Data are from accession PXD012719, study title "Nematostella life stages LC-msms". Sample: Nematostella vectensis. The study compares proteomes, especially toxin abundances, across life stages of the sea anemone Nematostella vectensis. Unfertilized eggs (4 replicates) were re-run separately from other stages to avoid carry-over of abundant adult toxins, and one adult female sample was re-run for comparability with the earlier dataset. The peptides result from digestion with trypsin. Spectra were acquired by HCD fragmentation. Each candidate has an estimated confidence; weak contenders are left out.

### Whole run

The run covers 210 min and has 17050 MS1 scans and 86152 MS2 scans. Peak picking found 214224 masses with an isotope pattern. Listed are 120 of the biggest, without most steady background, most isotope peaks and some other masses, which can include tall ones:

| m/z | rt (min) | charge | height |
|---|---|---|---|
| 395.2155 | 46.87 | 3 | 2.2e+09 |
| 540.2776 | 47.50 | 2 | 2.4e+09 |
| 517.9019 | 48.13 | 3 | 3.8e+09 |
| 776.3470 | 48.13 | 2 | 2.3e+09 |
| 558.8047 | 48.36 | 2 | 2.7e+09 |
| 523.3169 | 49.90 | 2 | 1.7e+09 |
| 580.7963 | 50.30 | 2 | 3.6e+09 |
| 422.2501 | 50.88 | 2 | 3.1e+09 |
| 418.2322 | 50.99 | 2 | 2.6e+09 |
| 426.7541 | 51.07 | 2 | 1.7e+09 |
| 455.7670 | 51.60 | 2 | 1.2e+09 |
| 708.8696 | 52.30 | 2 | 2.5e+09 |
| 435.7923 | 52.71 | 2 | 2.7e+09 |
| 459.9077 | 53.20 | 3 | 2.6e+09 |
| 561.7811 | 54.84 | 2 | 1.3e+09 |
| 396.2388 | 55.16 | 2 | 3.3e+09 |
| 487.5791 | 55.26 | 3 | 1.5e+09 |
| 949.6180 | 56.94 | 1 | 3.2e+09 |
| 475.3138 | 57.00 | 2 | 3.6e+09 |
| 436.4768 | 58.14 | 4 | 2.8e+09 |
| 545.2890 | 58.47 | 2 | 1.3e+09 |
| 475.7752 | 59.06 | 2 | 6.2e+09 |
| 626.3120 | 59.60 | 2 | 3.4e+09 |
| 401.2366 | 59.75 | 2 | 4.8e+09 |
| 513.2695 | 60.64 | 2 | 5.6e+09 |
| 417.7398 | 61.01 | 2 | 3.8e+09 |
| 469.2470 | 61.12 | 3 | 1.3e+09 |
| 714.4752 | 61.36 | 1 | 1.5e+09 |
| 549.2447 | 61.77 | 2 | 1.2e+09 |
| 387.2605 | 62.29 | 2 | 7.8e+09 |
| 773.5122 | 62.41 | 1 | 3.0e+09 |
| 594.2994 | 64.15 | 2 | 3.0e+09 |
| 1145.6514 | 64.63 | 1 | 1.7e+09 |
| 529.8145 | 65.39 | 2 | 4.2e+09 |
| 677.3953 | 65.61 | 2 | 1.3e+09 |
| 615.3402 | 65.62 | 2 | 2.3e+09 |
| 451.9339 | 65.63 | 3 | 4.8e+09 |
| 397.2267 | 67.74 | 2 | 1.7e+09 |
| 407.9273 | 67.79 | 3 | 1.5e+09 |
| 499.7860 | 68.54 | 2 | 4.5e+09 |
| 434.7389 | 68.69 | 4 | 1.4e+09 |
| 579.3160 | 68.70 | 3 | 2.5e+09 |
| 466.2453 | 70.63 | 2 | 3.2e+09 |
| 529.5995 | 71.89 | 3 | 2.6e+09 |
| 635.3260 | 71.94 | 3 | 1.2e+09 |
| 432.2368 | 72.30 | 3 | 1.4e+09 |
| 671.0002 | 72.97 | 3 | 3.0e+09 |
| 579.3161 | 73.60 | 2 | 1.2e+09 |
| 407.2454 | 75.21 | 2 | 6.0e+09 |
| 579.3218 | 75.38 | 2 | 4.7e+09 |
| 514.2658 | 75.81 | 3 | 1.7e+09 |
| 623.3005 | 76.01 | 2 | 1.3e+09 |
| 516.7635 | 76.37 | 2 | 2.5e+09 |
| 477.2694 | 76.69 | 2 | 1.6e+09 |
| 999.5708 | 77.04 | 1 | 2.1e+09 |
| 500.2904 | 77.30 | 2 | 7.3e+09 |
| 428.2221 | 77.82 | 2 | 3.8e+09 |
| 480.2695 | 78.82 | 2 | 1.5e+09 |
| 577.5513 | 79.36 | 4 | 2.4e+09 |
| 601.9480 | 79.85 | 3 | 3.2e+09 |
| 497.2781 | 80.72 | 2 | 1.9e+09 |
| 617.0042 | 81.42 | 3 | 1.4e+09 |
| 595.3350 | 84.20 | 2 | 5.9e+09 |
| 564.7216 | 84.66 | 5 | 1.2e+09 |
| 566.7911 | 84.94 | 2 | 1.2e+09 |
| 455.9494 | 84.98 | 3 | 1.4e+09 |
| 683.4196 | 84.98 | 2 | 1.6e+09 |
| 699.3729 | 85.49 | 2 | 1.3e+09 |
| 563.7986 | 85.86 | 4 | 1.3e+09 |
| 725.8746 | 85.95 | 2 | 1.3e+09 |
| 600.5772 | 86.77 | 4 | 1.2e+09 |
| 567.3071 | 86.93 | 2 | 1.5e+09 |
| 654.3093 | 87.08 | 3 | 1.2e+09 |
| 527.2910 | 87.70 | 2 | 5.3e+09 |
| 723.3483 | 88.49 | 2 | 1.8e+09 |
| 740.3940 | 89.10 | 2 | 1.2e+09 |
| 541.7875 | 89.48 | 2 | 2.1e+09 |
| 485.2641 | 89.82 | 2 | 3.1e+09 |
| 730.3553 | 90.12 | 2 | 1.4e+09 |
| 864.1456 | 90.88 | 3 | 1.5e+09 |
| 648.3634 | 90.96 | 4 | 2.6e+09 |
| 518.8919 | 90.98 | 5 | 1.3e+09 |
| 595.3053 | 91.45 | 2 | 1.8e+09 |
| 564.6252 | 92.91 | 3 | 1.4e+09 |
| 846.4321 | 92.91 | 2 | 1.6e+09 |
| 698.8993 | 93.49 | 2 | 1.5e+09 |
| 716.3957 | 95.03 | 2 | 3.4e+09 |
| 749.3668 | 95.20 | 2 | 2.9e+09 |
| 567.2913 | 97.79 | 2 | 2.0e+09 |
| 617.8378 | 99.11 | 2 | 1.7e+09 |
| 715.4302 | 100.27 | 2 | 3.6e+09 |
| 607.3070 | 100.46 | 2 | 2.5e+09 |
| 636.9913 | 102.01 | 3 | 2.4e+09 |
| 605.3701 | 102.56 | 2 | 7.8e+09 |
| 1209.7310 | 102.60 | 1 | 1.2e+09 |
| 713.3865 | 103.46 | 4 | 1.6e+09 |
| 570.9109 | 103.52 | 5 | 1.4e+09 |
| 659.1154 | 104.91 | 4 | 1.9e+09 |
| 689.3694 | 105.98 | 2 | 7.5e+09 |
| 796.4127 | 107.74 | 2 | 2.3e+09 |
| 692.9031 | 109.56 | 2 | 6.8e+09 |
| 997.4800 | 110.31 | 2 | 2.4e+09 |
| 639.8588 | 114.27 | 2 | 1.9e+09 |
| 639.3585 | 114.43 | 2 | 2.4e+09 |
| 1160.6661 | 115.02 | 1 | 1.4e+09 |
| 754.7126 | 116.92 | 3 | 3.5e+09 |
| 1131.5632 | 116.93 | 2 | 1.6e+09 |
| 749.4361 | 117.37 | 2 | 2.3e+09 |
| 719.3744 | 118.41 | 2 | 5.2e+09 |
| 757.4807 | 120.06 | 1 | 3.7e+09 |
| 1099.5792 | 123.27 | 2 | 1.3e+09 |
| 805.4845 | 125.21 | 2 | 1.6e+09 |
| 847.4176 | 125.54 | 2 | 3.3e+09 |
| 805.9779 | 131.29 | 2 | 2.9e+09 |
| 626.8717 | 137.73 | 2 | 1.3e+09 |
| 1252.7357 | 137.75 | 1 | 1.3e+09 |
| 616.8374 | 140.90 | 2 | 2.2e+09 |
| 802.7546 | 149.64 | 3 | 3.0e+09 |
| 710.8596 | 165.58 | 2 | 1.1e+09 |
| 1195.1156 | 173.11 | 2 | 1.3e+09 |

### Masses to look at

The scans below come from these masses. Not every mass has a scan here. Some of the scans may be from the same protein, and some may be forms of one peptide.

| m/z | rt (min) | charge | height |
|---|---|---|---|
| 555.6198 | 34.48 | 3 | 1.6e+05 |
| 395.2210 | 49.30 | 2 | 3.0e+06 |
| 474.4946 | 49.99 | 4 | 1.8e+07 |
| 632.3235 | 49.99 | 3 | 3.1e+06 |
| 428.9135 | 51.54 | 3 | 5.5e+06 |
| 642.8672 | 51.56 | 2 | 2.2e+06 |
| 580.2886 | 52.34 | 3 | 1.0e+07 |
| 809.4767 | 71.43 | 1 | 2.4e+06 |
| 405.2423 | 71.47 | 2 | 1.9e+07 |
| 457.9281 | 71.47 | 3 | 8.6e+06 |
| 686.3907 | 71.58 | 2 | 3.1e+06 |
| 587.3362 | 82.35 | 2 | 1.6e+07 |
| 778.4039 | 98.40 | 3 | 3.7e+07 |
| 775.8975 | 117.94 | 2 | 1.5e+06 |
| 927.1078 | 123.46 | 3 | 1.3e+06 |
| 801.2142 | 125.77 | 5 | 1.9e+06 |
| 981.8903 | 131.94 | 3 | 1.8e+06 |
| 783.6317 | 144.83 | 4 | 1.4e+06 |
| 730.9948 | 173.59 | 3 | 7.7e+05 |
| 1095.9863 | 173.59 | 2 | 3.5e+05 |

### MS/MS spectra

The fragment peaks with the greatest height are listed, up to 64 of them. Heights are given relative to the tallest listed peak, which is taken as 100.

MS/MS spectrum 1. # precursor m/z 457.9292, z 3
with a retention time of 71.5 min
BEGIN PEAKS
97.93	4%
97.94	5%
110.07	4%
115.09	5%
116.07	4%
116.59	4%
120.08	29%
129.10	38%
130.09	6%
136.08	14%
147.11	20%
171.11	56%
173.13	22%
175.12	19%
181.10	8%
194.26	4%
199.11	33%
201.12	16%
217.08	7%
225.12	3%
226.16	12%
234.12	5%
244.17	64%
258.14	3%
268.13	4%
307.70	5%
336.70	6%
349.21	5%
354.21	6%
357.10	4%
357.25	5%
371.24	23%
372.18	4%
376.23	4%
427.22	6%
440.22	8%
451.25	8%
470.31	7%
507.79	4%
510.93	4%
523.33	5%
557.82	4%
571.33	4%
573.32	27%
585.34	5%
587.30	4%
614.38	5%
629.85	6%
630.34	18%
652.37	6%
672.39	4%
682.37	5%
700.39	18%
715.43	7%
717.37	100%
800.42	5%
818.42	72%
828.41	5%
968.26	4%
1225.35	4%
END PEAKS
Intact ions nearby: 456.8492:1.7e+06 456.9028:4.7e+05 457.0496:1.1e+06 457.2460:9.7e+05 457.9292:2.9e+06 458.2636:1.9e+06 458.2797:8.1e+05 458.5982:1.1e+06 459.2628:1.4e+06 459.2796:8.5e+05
First choice: LSKEELVSEIPK (prob. 99%)
Protein: D-3-phosphoglycerate dehydrogenase (NEMVEDRAFT_v1g170150, A7SFV8)
Ion assignments:
y1 147.11
y2 244.17
y3 357.25
y5 573.32
y6 672.39
y6^2 336.70
y11^2 629.85
b2 201.12
b5 587.30
b6 700.39
y1-H2O 129.10
y1-NH3 130.09
y2-H2O 226.16
b6-H2O 682.37
a2 173.13
int. EEL 372.18
int. SEIP 427.22

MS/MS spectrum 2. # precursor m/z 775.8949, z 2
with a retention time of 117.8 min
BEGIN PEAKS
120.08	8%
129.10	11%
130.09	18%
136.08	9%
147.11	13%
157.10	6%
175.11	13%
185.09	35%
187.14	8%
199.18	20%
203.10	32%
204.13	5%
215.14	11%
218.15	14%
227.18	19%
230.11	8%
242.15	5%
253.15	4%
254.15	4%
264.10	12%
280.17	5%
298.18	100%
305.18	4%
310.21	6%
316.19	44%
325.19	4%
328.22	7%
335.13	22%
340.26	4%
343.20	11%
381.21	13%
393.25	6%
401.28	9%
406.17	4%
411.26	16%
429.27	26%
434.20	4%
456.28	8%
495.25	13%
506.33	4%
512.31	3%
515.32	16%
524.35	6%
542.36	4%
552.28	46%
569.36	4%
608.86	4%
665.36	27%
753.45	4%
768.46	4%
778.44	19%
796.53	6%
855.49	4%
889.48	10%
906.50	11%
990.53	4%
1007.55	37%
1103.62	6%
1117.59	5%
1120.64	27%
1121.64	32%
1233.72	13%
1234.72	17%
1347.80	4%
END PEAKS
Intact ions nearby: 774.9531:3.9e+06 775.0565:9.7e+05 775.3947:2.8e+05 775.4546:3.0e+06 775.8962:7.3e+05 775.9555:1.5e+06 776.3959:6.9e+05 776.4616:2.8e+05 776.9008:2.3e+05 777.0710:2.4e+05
First choice: [Carbamyl]-YGAVDFSGPVPLTGK (prob. 35%); alternatively anything else (prob. 65%)
Protein: D-3-phosphoglycerate dehydrogenase (NEMVEDRAFT_v1g170150, A7SFV8), if the peptide is right
Ion assignments:
y1 147.11
y2 204.13
y3 305.18
y5 515.32
y8 768.46
y9 855.49
y11 1117.59
b2 264.10
b3 335.13
b4 434.20
y1-H2O 129.10
y1-NH3 130.09
imm F 120.08
imm Y 136.08

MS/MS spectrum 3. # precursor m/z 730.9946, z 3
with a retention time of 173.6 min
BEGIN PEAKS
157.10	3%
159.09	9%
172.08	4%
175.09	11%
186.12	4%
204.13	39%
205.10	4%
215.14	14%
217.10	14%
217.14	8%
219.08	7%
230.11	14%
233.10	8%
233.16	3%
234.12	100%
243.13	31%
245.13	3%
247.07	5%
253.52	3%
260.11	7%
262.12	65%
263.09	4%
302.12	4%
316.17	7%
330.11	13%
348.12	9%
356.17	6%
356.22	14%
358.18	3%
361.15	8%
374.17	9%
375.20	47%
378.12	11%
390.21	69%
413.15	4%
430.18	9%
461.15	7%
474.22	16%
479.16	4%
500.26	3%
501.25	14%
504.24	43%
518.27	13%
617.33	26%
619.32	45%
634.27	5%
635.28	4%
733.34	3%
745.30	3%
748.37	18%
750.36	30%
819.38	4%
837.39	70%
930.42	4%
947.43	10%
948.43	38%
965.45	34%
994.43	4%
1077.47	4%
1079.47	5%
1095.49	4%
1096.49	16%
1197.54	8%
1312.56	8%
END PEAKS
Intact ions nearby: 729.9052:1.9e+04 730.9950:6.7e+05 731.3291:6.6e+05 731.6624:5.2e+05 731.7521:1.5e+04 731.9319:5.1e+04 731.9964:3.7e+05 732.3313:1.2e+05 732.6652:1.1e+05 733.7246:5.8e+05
First choice: NFIEIMMDTMQSMTQWGK (prob. 99%)
Protein: EF-hand domain-containing protein (NEMVEDRAFT_v1g224223, A7T9M9)
Ion assignments:
y2 204.13
y3 390.21
y4 518.27
y5 619.32
y6 750.36
y7 837.39
y8 965.45
y9 1096.49
y10 1197.54
y11 1312.56
b2 262.12
b3 375.20
b4 504.24
b5 617.33
b6 748.37
b8 994.43
b9 1095.49
y2-H2O 186.12
y4-H2O 500.26
y4-NH3 501.25
y6-NH3 733.34
y7-H2O 819.38
y8-H2O 947.43
y8-NH3 948.43
y8-H2O^2 474.22
y9-NH3 1079.47
b3-NH3 358.18
b9-H2O 1077.47
a2 234.12
int. TM-CO 205.10
int. IE-CO 215.14
int. IM-CO 217.14
int. SM 219.08
int. TQ 230.11
int. TM 233.10
int. IE 243.13
int. IM 245.13
int. MD 247.07
int. MQ 260.11
int. MM 263.09
int. MDT-H2O 330.11
int. MDT 348.12
int. IEI 356.22
int. TMQ 361.15
int. EIM 374.17
int. MMD 378.12
int. MMDT 479.16
imm W 159.09

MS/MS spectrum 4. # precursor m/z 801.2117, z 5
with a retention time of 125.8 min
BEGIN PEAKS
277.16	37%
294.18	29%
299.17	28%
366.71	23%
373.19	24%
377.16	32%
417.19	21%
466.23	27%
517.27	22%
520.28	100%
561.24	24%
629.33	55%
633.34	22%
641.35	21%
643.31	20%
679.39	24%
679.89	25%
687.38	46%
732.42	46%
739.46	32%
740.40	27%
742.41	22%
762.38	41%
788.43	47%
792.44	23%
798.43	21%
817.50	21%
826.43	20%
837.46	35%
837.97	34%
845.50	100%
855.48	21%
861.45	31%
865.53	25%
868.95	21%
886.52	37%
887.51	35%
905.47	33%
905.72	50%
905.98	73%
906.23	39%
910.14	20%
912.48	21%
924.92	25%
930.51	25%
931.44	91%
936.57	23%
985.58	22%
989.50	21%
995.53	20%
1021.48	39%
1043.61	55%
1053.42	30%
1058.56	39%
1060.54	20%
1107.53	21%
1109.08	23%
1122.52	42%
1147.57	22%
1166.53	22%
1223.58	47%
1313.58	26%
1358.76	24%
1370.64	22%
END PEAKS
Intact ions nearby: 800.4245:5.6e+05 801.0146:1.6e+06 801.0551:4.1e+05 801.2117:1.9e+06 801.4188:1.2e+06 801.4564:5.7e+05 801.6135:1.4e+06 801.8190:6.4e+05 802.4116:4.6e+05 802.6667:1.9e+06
First choice: not identified

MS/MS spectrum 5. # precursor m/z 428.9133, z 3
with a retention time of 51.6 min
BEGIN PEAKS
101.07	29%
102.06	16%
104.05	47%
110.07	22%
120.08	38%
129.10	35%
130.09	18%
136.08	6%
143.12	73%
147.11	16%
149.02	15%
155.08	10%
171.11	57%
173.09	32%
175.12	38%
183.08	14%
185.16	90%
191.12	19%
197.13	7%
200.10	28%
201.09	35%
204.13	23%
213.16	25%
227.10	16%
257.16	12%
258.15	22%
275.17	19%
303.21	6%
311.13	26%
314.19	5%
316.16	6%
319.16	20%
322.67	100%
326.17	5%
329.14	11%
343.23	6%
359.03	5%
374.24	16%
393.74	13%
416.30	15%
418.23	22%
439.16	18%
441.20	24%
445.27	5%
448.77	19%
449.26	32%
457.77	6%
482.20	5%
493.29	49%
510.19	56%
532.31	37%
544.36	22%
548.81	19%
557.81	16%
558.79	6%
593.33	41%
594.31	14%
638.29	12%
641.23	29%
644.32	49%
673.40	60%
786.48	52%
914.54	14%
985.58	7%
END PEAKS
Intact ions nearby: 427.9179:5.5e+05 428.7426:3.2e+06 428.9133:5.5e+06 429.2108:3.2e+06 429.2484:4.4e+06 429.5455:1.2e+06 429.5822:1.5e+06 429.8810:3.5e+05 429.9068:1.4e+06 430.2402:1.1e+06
First choice: VAEAQIEQLKR (prob. 99%)
Protein: Prefoldin subunit 1 (NEMVEDRAFT_v1g88977, A7RPP3)
Ion assignments:
y1 175.12
y2 303.21
y3 416.30
y4 544.36
y5 673.40
y6 786.48
y6^2 393.74
y7 914.54
y7^2 457.77
y8 985.58
y8^2 493.29
y9^2 557.81
y10^2 593.33
b2 171.11
y7-H2O^2 448.77
y7-NH3^2 449.26
y9-H2O^2 548.81
a2 143.12
int. EAQ-H2O 311.13
int. EAQ 329.14
imm Q 101.07
imm E 102.06
Likely also present: HGDEAMLSAVQK, charge 3, m/z 429.21; its peaks: y1 147.11, y2 275.17, y3 374.24, b4 439.16, b5 510.19, y5 532.31, b6 641.23

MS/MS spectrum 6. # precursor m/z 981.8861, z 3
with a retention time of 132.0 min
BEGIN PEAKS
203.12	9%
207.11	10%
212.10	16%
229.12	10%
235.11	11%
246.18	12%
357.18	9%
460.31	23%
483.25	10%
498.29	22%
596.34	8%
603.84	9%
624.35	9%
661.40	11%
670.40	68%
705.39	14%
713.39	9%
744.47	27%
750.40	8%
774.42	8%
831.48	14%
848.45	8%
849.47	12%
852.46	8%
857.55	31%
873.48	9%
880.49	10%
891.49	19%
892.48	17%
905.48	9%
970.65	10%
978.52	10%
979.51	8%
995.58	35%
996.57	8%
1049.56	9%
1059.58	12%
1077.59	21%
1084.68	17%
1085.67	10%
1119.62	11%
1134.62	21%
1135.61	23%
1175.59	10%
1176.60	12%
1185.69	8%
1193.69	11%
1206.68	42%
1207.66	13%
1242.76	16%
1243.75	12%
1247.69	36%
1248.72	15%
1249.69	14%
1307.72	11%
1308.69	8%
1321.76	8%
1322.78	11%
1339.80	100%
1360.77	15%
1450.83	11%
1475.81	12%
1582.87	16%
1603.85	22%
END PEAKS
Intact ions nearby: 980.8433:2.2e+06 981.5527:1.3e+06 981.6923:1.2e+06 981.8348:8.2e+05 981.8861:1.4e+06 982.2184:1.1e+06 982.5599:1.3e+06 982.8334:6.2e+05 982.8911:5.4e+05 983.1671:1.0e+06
First choice: SKGFLTASVSVGLLDQPGTNLINAVTLVK isolated at M+1 (prob. 98%)
Protein: D-3-phosphoglycerate dehydrogenase (NEMVEDRAFT_v1g170150, A7SFV8)
Ion assignments:
y2 246.18
y4 460.31
y7 744.47
y8 857.55
y10 1084.68
y13 1339.80
y13^2 670.40
y15 1582.87
b7 705.39
b9 891.49
b10 978.52
b11 1077.59
b12 1134.62
b13 1247.69
b13^2 624.35
b14 1360.77
b15 1475.81
b16 1603.85
y13-NH3 1322.78
y13-H2O^2 661.40
y14-NH3 1450.83
b8-H2O 774.42
b9-H2O 873.48
b11-H2O 1059.58
int. LD 229.12
int. LDQ 357.18
int. PGTNL 483.25
int. PGTNLI 596.34
b12 iso1 1135.61

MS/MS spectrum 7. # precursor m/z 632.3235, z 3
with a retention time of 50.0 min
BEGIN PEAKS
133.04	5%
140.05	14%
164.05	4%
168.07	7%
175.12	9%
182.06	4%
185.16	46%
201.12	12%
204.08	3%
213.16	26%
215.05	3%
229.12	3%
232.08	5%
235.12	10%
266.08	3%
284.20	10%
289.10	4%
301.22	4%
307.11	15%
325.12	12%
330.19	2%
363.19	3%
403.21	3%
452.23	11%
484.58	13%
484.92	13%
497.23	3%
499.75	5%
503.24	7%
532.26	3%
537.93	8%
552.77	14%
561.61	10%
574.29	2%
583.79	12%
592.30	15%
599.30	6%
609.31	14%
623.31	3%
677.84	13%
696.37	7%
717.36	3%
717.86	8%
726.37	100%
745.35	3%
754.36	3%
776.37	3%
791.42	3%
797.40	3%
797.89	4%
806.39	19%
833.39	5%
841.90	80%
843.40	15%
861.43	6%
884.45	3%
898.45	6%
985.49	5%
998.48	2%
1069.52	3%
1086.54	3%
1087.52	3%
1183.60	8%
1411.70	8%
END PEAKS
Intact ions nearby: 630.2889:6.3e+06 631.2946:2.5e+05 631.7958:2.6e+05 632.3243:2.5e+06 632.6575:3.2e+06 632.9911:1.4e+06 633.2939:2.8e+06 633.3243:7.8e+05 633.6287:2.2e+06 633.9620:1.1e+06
First choice: VIAC[Carbamidomethyl]PHLGASTEEAQRR (prob. 99%)
Protein: D-3-phosphoglycerate dehydrogenase (NEMVEDRAFT_v1g170150, A7SFV8)
Ion assignments:
y1 175.12
y5^2 330.19
y10^2 552.77
y11^2 609.31
y12^2 677.84
y13^2 726.37
y14^2 806.39
y14^3 537.93
y15^2 841.90
y15^3 561.61
y16^2 898.45
y16^3 599.30
b2 213.16
b3 284.20
b7 791.42
y10-H2O 1086.54
y10-NH3 1087.52
y13-H2O^2 717.36
y13-NH3^2 717.86
y15-NH3^2 833.39
a2 185.16
int. AC[Carbamidomethyl]-CO 204.08
int. AC[Carbamidomethyl] 232.08
int. PH 235.12
imm C(cam) 133.04

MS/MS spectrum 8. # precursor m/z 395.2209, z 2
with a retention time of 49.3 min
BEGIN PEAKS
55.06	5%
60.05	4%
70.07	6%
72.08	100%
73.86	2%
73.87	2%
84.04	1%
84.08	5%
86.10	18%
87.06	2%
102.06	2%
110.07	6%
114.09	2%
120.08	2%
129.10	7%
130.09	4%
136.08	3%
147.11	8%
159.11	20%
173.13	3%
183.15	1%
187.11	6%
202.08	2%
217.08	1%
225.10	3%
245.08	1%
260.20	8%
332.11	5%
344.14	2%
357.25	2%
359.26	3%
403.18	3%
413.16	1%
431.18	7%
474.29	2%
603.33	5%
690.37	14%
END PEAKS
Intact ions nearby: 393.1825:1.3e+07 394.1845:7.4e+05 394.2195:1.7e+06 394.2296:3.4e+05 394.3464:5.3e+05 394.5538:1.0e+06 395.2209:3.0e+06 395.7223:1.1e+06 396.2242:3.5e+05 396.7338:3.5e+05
First choice: VSEDVIK (prob. 99%)
Protein: D-3-phosphoglycerate dehydrogenase (NEMVEDRAFT_v1g170150, A7SFV8)
Ion assignments:
y1 147.11
y2 260.20
y3 359.26
y4 474.29
y5 603.33
y6 690.37
b2 187.11
b4 431.18
y1-H2O 129.10
y1-NH3 130.09
b4-H2O 413.16
a2 159.11
a4 403.18
int. SE 217.08
int. ED 245.08
int. SED 332.11
int. EDV 344.14
imm S 60.05
imm V 72.08
imm E-H2O 84.04
imm K-NH3 84.08
imm L/I 86.10
imm E 102.06

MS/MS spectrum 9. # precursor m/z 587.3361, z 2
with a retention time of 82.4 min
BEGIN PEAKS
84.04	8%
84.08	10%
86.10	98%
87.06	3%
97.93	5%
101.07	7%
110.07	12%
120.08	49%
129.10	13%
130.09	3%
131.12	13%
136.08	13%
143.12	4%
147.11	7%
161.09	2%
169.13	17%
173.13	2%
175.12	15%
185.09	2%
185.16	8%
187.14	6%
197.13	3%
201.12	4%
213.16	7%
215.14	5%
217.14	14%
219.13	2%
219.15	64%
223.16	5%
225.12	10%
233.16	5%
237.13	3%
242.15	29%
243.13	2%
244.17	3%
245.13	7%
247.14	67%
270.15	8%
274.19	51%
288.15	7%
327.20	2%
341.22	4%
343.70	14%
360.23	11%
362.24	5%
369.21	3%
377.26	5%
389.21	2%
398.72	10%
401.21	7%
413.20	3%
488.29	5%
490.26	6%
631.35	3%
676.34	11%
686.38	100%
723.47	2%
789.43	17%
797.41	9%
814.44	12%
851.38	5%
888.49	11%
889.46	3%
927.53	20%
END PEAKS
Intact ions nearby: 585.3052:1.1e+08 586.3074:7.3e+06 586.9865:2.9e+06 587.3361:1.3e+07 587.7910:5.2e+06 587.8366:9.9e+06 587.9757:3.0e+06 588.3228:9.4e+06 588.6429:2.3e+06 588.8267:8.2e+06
First choice: FVLQPVTDVR (prob. 99%)
Protein: Prefoldin subunit 1 (NEMVEDRAFT_v1g88977, A7RPP3)
Ion assignments:
y1 175.12
y2 274.19
y3 389.21
y4 490.26
y6 686.38
y6^2 343.70
y7 814.44
y8 927.53
b2 247.14
b3 360.23
b4 488.29
y7-NH3 797.41
y7-H2O^2 398.72
a2 219.15
int. PV-CO 169.13
int. VT-CO 173.13
int. VL-CO 185.16
int. PV 197.13
int. VT 201.12
int. VL 213.16
int. LQ 242.15
int. VLQ 341.22
int. PVTD 413.20
imm Q-NH3 84.04
imm L/I 86.10
imm Q 101.07
imm F 120.08

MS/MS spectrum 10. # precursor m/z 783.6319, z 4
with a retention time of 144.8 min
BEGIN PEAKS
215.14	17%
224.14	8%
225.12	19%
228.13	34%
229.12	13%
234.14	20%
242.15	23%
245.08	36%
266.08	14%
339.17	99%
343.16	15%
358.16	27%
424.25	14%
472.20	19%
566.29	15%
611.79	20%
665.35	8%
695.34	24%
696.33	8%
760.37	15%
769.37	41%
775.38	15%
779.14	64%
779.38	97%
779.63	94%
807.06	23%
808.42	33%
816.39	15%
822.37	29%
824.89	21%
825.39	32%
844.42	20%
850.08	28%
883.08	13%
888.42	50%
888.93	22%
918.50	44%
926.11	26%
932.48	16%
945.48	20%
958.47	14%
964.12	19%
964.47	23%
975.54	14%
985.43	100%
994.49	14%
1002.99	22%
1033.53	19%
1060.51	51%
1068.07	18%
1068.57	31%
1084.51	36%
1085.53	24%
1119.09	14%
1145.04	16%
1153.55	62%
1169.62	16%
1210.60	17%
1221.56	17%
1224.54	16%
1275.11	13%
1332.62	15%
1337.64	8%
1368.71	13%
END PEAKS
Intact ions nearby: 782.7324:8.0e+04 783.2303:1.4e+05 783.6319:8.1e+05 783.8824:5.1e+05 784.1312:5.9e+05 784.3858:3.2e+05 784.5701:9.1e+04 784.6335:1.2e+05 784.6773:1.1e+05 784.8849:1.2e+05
First choice: QINLDEIWDDLKEGIQHVYNQQSMSK (prob. 99%)
Protein: Cullin-1 (NEMVEDRAFT_v1g189228, A7SFF7)
Ion assignments:
y2 234.14
y7 822.37
y8 985.43
y9 1084.51
y10 1221.56
y13^2 760.37
y14^2 824.89
y15^2 888.93
y16^2 945.48
y17^2 1002.99
y18^2 1060.51
y19^2 1153.55
y19^3 769.37
y20^3 807.06
y21^3 850.08
y22^3 888.42
y23^3 926.11
y24^3 964.12
b2 242.15
y11-NH3 1332.62
y14-NH3^2 816.39
y19-NH3^2 1145.04
b2-H2O 224.14
b2-NH3 225.12
b3-NH3 339.17
b5-H2O 566.29
b6-H2O 695.34
b6-NH3 696.33
b7-H2O 808.42
b8-H2O 994.49
b10-H2O 1224.54
b11-H2O 1337.64
prec-H2O^4 779.14
prec-NH3^4 779.38
int. IN 228.13
int. LD 229.12
int. DE 245.08
int. NLD 343.16
int. LDE 358.16
int. NLDE 472.20
prec-NH3^4 iso1 779.63
y14^2 iso1 825.39

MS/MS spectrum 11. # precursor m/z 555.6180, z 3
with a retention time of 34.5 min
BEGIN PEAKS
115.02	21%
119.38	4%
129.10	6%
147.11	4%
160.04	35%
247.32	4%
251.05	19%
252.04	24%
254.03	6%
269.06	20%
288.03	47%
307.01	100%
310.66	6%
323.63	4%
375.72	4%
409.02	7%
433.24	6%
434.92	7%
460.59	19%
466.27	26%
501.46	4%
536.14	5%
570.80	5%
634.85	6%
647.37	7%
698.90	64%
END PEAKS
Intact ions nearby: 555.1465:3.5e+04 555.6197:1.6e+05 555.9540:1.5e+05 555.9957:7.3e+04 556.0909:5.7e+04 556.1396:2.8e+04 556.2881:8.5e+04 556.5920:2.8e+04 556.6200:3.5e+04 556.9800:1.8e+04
First choice: unidentified

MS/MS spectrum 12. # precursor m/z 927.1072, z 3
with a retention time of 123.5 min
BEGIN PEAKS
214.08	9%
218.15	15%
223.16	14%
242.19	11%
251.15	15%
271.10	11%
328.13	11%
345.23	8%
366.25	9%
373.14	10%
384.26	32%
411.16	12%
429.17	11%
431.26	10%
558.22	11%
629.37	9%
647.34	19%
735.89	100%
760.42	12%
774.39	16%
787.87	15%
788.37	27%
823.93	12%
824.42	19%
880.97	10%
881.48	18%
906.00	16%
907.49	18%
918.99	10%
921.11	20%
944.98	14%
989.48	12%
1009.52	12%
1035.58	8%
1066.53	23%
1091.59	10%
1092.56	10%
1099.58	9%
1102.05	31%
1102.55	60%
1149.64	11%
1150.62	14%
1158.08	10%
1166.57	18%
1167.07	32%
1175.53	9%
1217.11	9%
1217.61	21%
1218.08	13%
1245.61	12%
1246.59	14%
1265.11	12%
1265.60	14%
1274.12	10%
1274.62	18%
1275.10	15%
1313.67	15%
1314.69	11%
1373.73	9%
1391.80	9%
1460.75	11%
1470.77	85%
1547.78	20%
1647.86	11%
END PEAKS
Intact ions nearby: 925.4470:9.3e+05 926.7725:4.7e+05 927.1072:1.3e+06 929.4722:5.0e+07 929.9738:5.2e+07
First choice: HLDIFYAEFQNLLNDDKNEDLGR (prob. 30%); alternatively anything else (prob. 70%)
Protein: Cullin-1 (NEMVEDRAFT_v1g189228, A7SFF7), if the peptide is right
Ion assignments:
y3 345.23
y10 1175.53
y21^2 1265.11
b2 251.15
b8 989.48
b20^2 1218.08
b21^2 1274.62
b10-H2O 1246.59
b21-H2O^2 1265.60
a2 223.16
prec-H2O^3 921.11

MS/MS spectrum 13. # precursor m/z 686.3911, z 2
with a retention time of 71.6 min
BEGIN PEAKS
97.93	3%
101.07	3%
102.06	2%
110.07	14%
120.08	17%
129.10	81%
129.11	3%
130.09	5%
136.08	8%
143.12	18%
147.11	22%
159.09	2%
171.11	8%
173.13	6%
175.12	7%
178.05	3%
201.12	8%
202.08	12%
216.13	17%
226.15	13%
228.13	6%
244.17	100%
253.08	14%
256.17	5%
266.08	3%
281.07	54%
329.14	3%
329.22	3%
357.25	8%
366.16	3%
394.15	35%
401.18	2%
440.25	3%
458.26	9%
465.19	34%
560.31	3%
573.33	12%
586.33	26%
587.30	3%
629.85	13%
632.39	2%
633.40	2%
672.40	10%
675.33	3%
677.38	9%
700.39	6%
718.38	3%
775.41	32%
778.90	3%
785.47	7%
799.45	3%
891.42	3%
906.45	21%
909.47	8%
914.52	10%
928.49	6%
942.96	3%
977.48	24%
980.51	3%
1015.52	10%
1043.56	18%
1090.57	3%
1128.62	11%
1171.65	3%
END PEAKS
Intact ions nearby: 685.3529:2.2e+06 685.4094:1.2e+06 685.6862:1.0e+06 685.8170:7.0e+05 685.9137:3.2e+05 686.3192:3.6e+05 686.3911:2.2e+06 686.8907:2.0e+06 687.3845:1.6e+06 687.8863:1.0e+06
Same neutral mass as scan 1, in a different charge state and at about the same time. The peaks in common include that scan's b5, b6, y1, y2, y3, y5, y6 and y11^2.
First choice: LSKEELVSEIPK (prob. 99%)
Protein: D-3-phosphoglycerate dehydrogenase (NEMVEDRAFT_v1g170150, A7SFV8)
Ion assignments:
y1 147.11
y2 244.17
y3 357.25
y5 573.33
y6 672.40
y7 785.47
y8 914.52
y9 1043.56
y10 1171.65
y10^2 586.33
y11^2 629.85
b2 201.12
b3 329.22
b4 458.26
b5 587.30
b6 700.39
b7 799.45
b9 1015.52
b10 1128.62
y1-H2O 129.10
y1-NH3 130.09
y2-H2O 226.15
b4-H2O 440.25
a2 173.13
prec-H2O^2 677.38
imm E 102.06

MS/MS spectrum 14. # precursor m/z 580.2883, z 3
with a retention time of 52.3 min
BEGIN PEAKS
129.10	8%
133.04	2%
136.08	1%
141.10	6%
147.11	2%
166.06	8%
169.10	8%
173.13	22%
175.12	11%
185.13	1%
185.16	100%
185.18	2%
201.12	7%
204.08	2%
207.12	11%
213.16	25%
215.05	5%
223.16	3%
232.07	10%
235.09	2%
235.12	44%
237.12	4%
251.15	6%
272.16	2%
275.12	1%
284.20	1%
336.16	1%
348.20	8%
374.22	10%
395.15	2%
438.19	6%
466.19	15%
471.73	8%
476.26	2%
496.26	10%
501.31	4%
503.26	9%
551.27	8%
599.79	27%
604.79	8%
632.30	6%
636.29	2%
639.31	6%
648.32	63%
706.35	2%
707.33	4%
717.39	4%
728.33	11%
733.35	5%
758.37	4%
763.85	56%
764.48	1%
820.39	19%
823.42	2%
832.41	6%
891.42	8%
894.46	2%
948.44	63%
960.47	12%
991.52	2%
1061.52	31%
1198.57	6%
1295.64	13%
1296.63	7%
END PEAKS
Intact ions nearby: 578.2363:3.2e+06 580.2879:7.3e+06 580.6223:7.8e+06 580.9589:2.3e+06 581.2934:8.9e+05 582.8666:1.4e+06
Compared with scan 7, this peptide measures about 156.11 Da lighter. Shared peaks include that scan's b2, b3 and y1. Moved by the same mass, divided by the ion's charge: scan 7's y12^2 to 599.79 (y11^2 here), y13^2 to 648.32 (y12^2 here), y15^2 to 763.85 (y14^2 here).
First choice: VIAC[Carbamidomethyl]PHLGASTEEAQR (prob. 99%)
Protein: D-3-phosphoglycerate dehydrogenase (NEMVEDRAFT_v1g170150, A7SFV8)
Ion assignments:
y1 175.12
y3 374.22
y4 503.26
y5 632.30
y6 733.35
y7 820.39
y8 891.42
y9 948.44
y10 1061.52
y11 1198.57
y11^2 599.79
y12 1295.64
y12^2 648.32
y14^2 763.85
b2 213.16
b3 284.20
y12-H2O^2 639.31
a2 185.16
int. IA 185.13
int. AC[Carbamidomethyl]-CO 204.08
int. PH-CO 207.12
int. HL-CO 223.16
int. AC[Carbamidomethyl] 232.07
int. PH 235.12
int. HL 251.15
int. PHL 348.20
int. C[Carbamidomethyl]PH 395.15
int. AC[Carbamidomethyl]PH 466.19
int. PHLGA 476.26
imm C(cam) 133.04

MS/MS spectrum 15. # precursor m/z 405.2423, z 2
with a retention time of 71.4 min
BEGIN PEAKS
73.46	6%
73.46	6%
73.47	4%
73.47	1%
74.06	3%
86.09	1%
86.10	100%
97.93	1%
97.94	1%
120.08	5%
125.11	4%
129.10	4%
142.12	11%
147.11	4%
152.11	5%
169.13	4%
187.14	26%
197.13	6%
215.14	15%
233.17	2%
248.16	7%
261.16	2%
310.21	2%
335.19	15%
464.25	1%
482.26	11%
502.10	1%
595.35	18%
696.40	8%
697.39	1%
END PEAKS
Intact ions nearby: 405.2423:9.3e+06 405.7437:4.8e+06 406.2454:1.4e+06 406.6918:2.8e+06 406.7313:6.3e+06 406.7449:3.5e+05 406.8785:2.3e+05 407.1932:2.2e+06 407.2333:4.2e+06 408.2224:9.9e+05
First choice: LTLFSTK (prob. 99%)
Protein: D-3-phosphoglycerate dehydrogenase (NEMVEDRAFT_v1g170150, A7SFV8)
Ion assignments:
y1 147.11
y2 248.16
y3 335.19
y4 482.26
y5 595.35
y6 696.40
b2 215.14
y1-H2O 129.10
y4-H2O 464.25
b2-H2O 197.13
b3-H2O 310.21
a2 187.14
int. LF-CO 233.17
int. LF 261.16
imm T 74.06
imm L/I 86.10
imm F 120.08

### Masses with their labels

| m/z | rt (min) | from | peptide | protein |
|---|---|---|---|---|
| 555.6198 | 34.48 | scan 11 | not assigned | - |
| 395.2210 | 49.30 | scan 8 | VSEDVIK | D-3-phosphoglycerate dehydrogenase (A7SFV8) |
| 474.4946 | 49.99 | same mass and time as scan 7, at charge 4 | VIAC[Carbamidomethyl]PHLGASTEEAQRR | D-3-phosphoglycerate dehydrogenase (A7SFV8) |
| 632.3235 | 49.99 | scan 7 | VIAC[Carbamidomethyl]PHLGASTEEAQRR | D-3-phosphoglycerate dehydrogenase (A7SFV8) |
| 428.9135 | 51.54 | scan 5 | VAEAQIEQLKR | Prefoldin subunit 1 (A7RPP3) |
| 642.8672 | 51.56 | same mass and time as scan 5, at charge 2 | VAEAQIEQLKR | Prefoldin subunit 1 (A7RPP3) |
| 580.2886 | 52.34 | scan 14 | VIAC[Carbamidomethyl]PHLGASTEEAQR | D-3-phosphoglycerate dehydrogenase (A7SFV8) |
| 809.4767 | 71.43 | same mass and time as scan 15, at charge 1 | LTLFSTK | D-3-phosphoglycerate dehydrogenase (A7SFV8) |
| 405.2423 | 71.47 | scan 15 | LTLFSTK | D-3-phosphoglycerate dehydrogenase (A7SFV8) |
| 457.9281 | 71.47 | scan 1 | LSKEELVSEIPK | D-3-phosphoglycerate dehydrogenase (A7SFV8) |
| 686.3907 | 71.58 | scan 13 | LSKEELVSEIPK | D-3-phosphoglycerate dehydrogenase (A7SFV8) |
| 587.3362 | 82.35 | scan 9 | FVLQPVTDVR | Prefoldin subunit 1 (A7RPP3) |
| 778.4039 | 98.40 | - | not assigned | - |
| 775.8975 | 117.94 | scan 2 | [Carbamyl]-YGAVDFSGPVPLTGK (only a guess) | D-3-phosphoglycerate dehydrogenase (A7SFV8), if the peptide is right |
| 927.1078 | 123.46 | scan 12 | HLDIFYAEFQNLLNDDKNEDLGR (only a guess) | Cullin-1 (A7SFF7), if the peptide is right |
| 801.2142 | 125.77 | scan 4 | not assigned | - |
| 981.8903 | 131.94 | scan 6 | SKGFLTASVSVGLLDQPGTNLINAVTLVK isolated at M+1 | D-3-phosphoglycerate dehydrogenase (A7SFV8) |
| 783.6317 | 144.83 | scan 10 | QINLDEIWDDLKEGIQHVYNQQSMSK | Cullin-1 (A7SFF7) |
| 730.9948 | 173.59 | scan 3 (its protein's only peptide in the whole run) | NFIEIMMDTMQSMTQWGK | EF-hand domain-containing protein (A7T9M9) (rests on one peptide) |
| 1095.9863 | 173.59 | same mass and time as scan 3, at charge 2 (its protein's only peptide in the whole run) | NFIEIMMDTMQSMTQWGK | EF-hand domain-containing protein (A7T9M9) (rests on one peptide) |

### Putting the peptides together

- Scans 1, 6, 7, 8, 13, 14 and 15: 6 peptides of D-3-phosphoglycerate dehydrogenase (NEMVEDRAFT_v1g170150, A7SFV8). These scans cover residues 36-47, 59-65, 280-296, 366-394 and 456-462 of its 487 residues. Scan 2 may belong here too.
- Scans 5 and 9: 2 peptides of Prefoldin subunit 1 (NEMVEDRAFT_v1g88977, A7RPP3). These scans cover residues 18-28 and 57-66 of its 109 residues.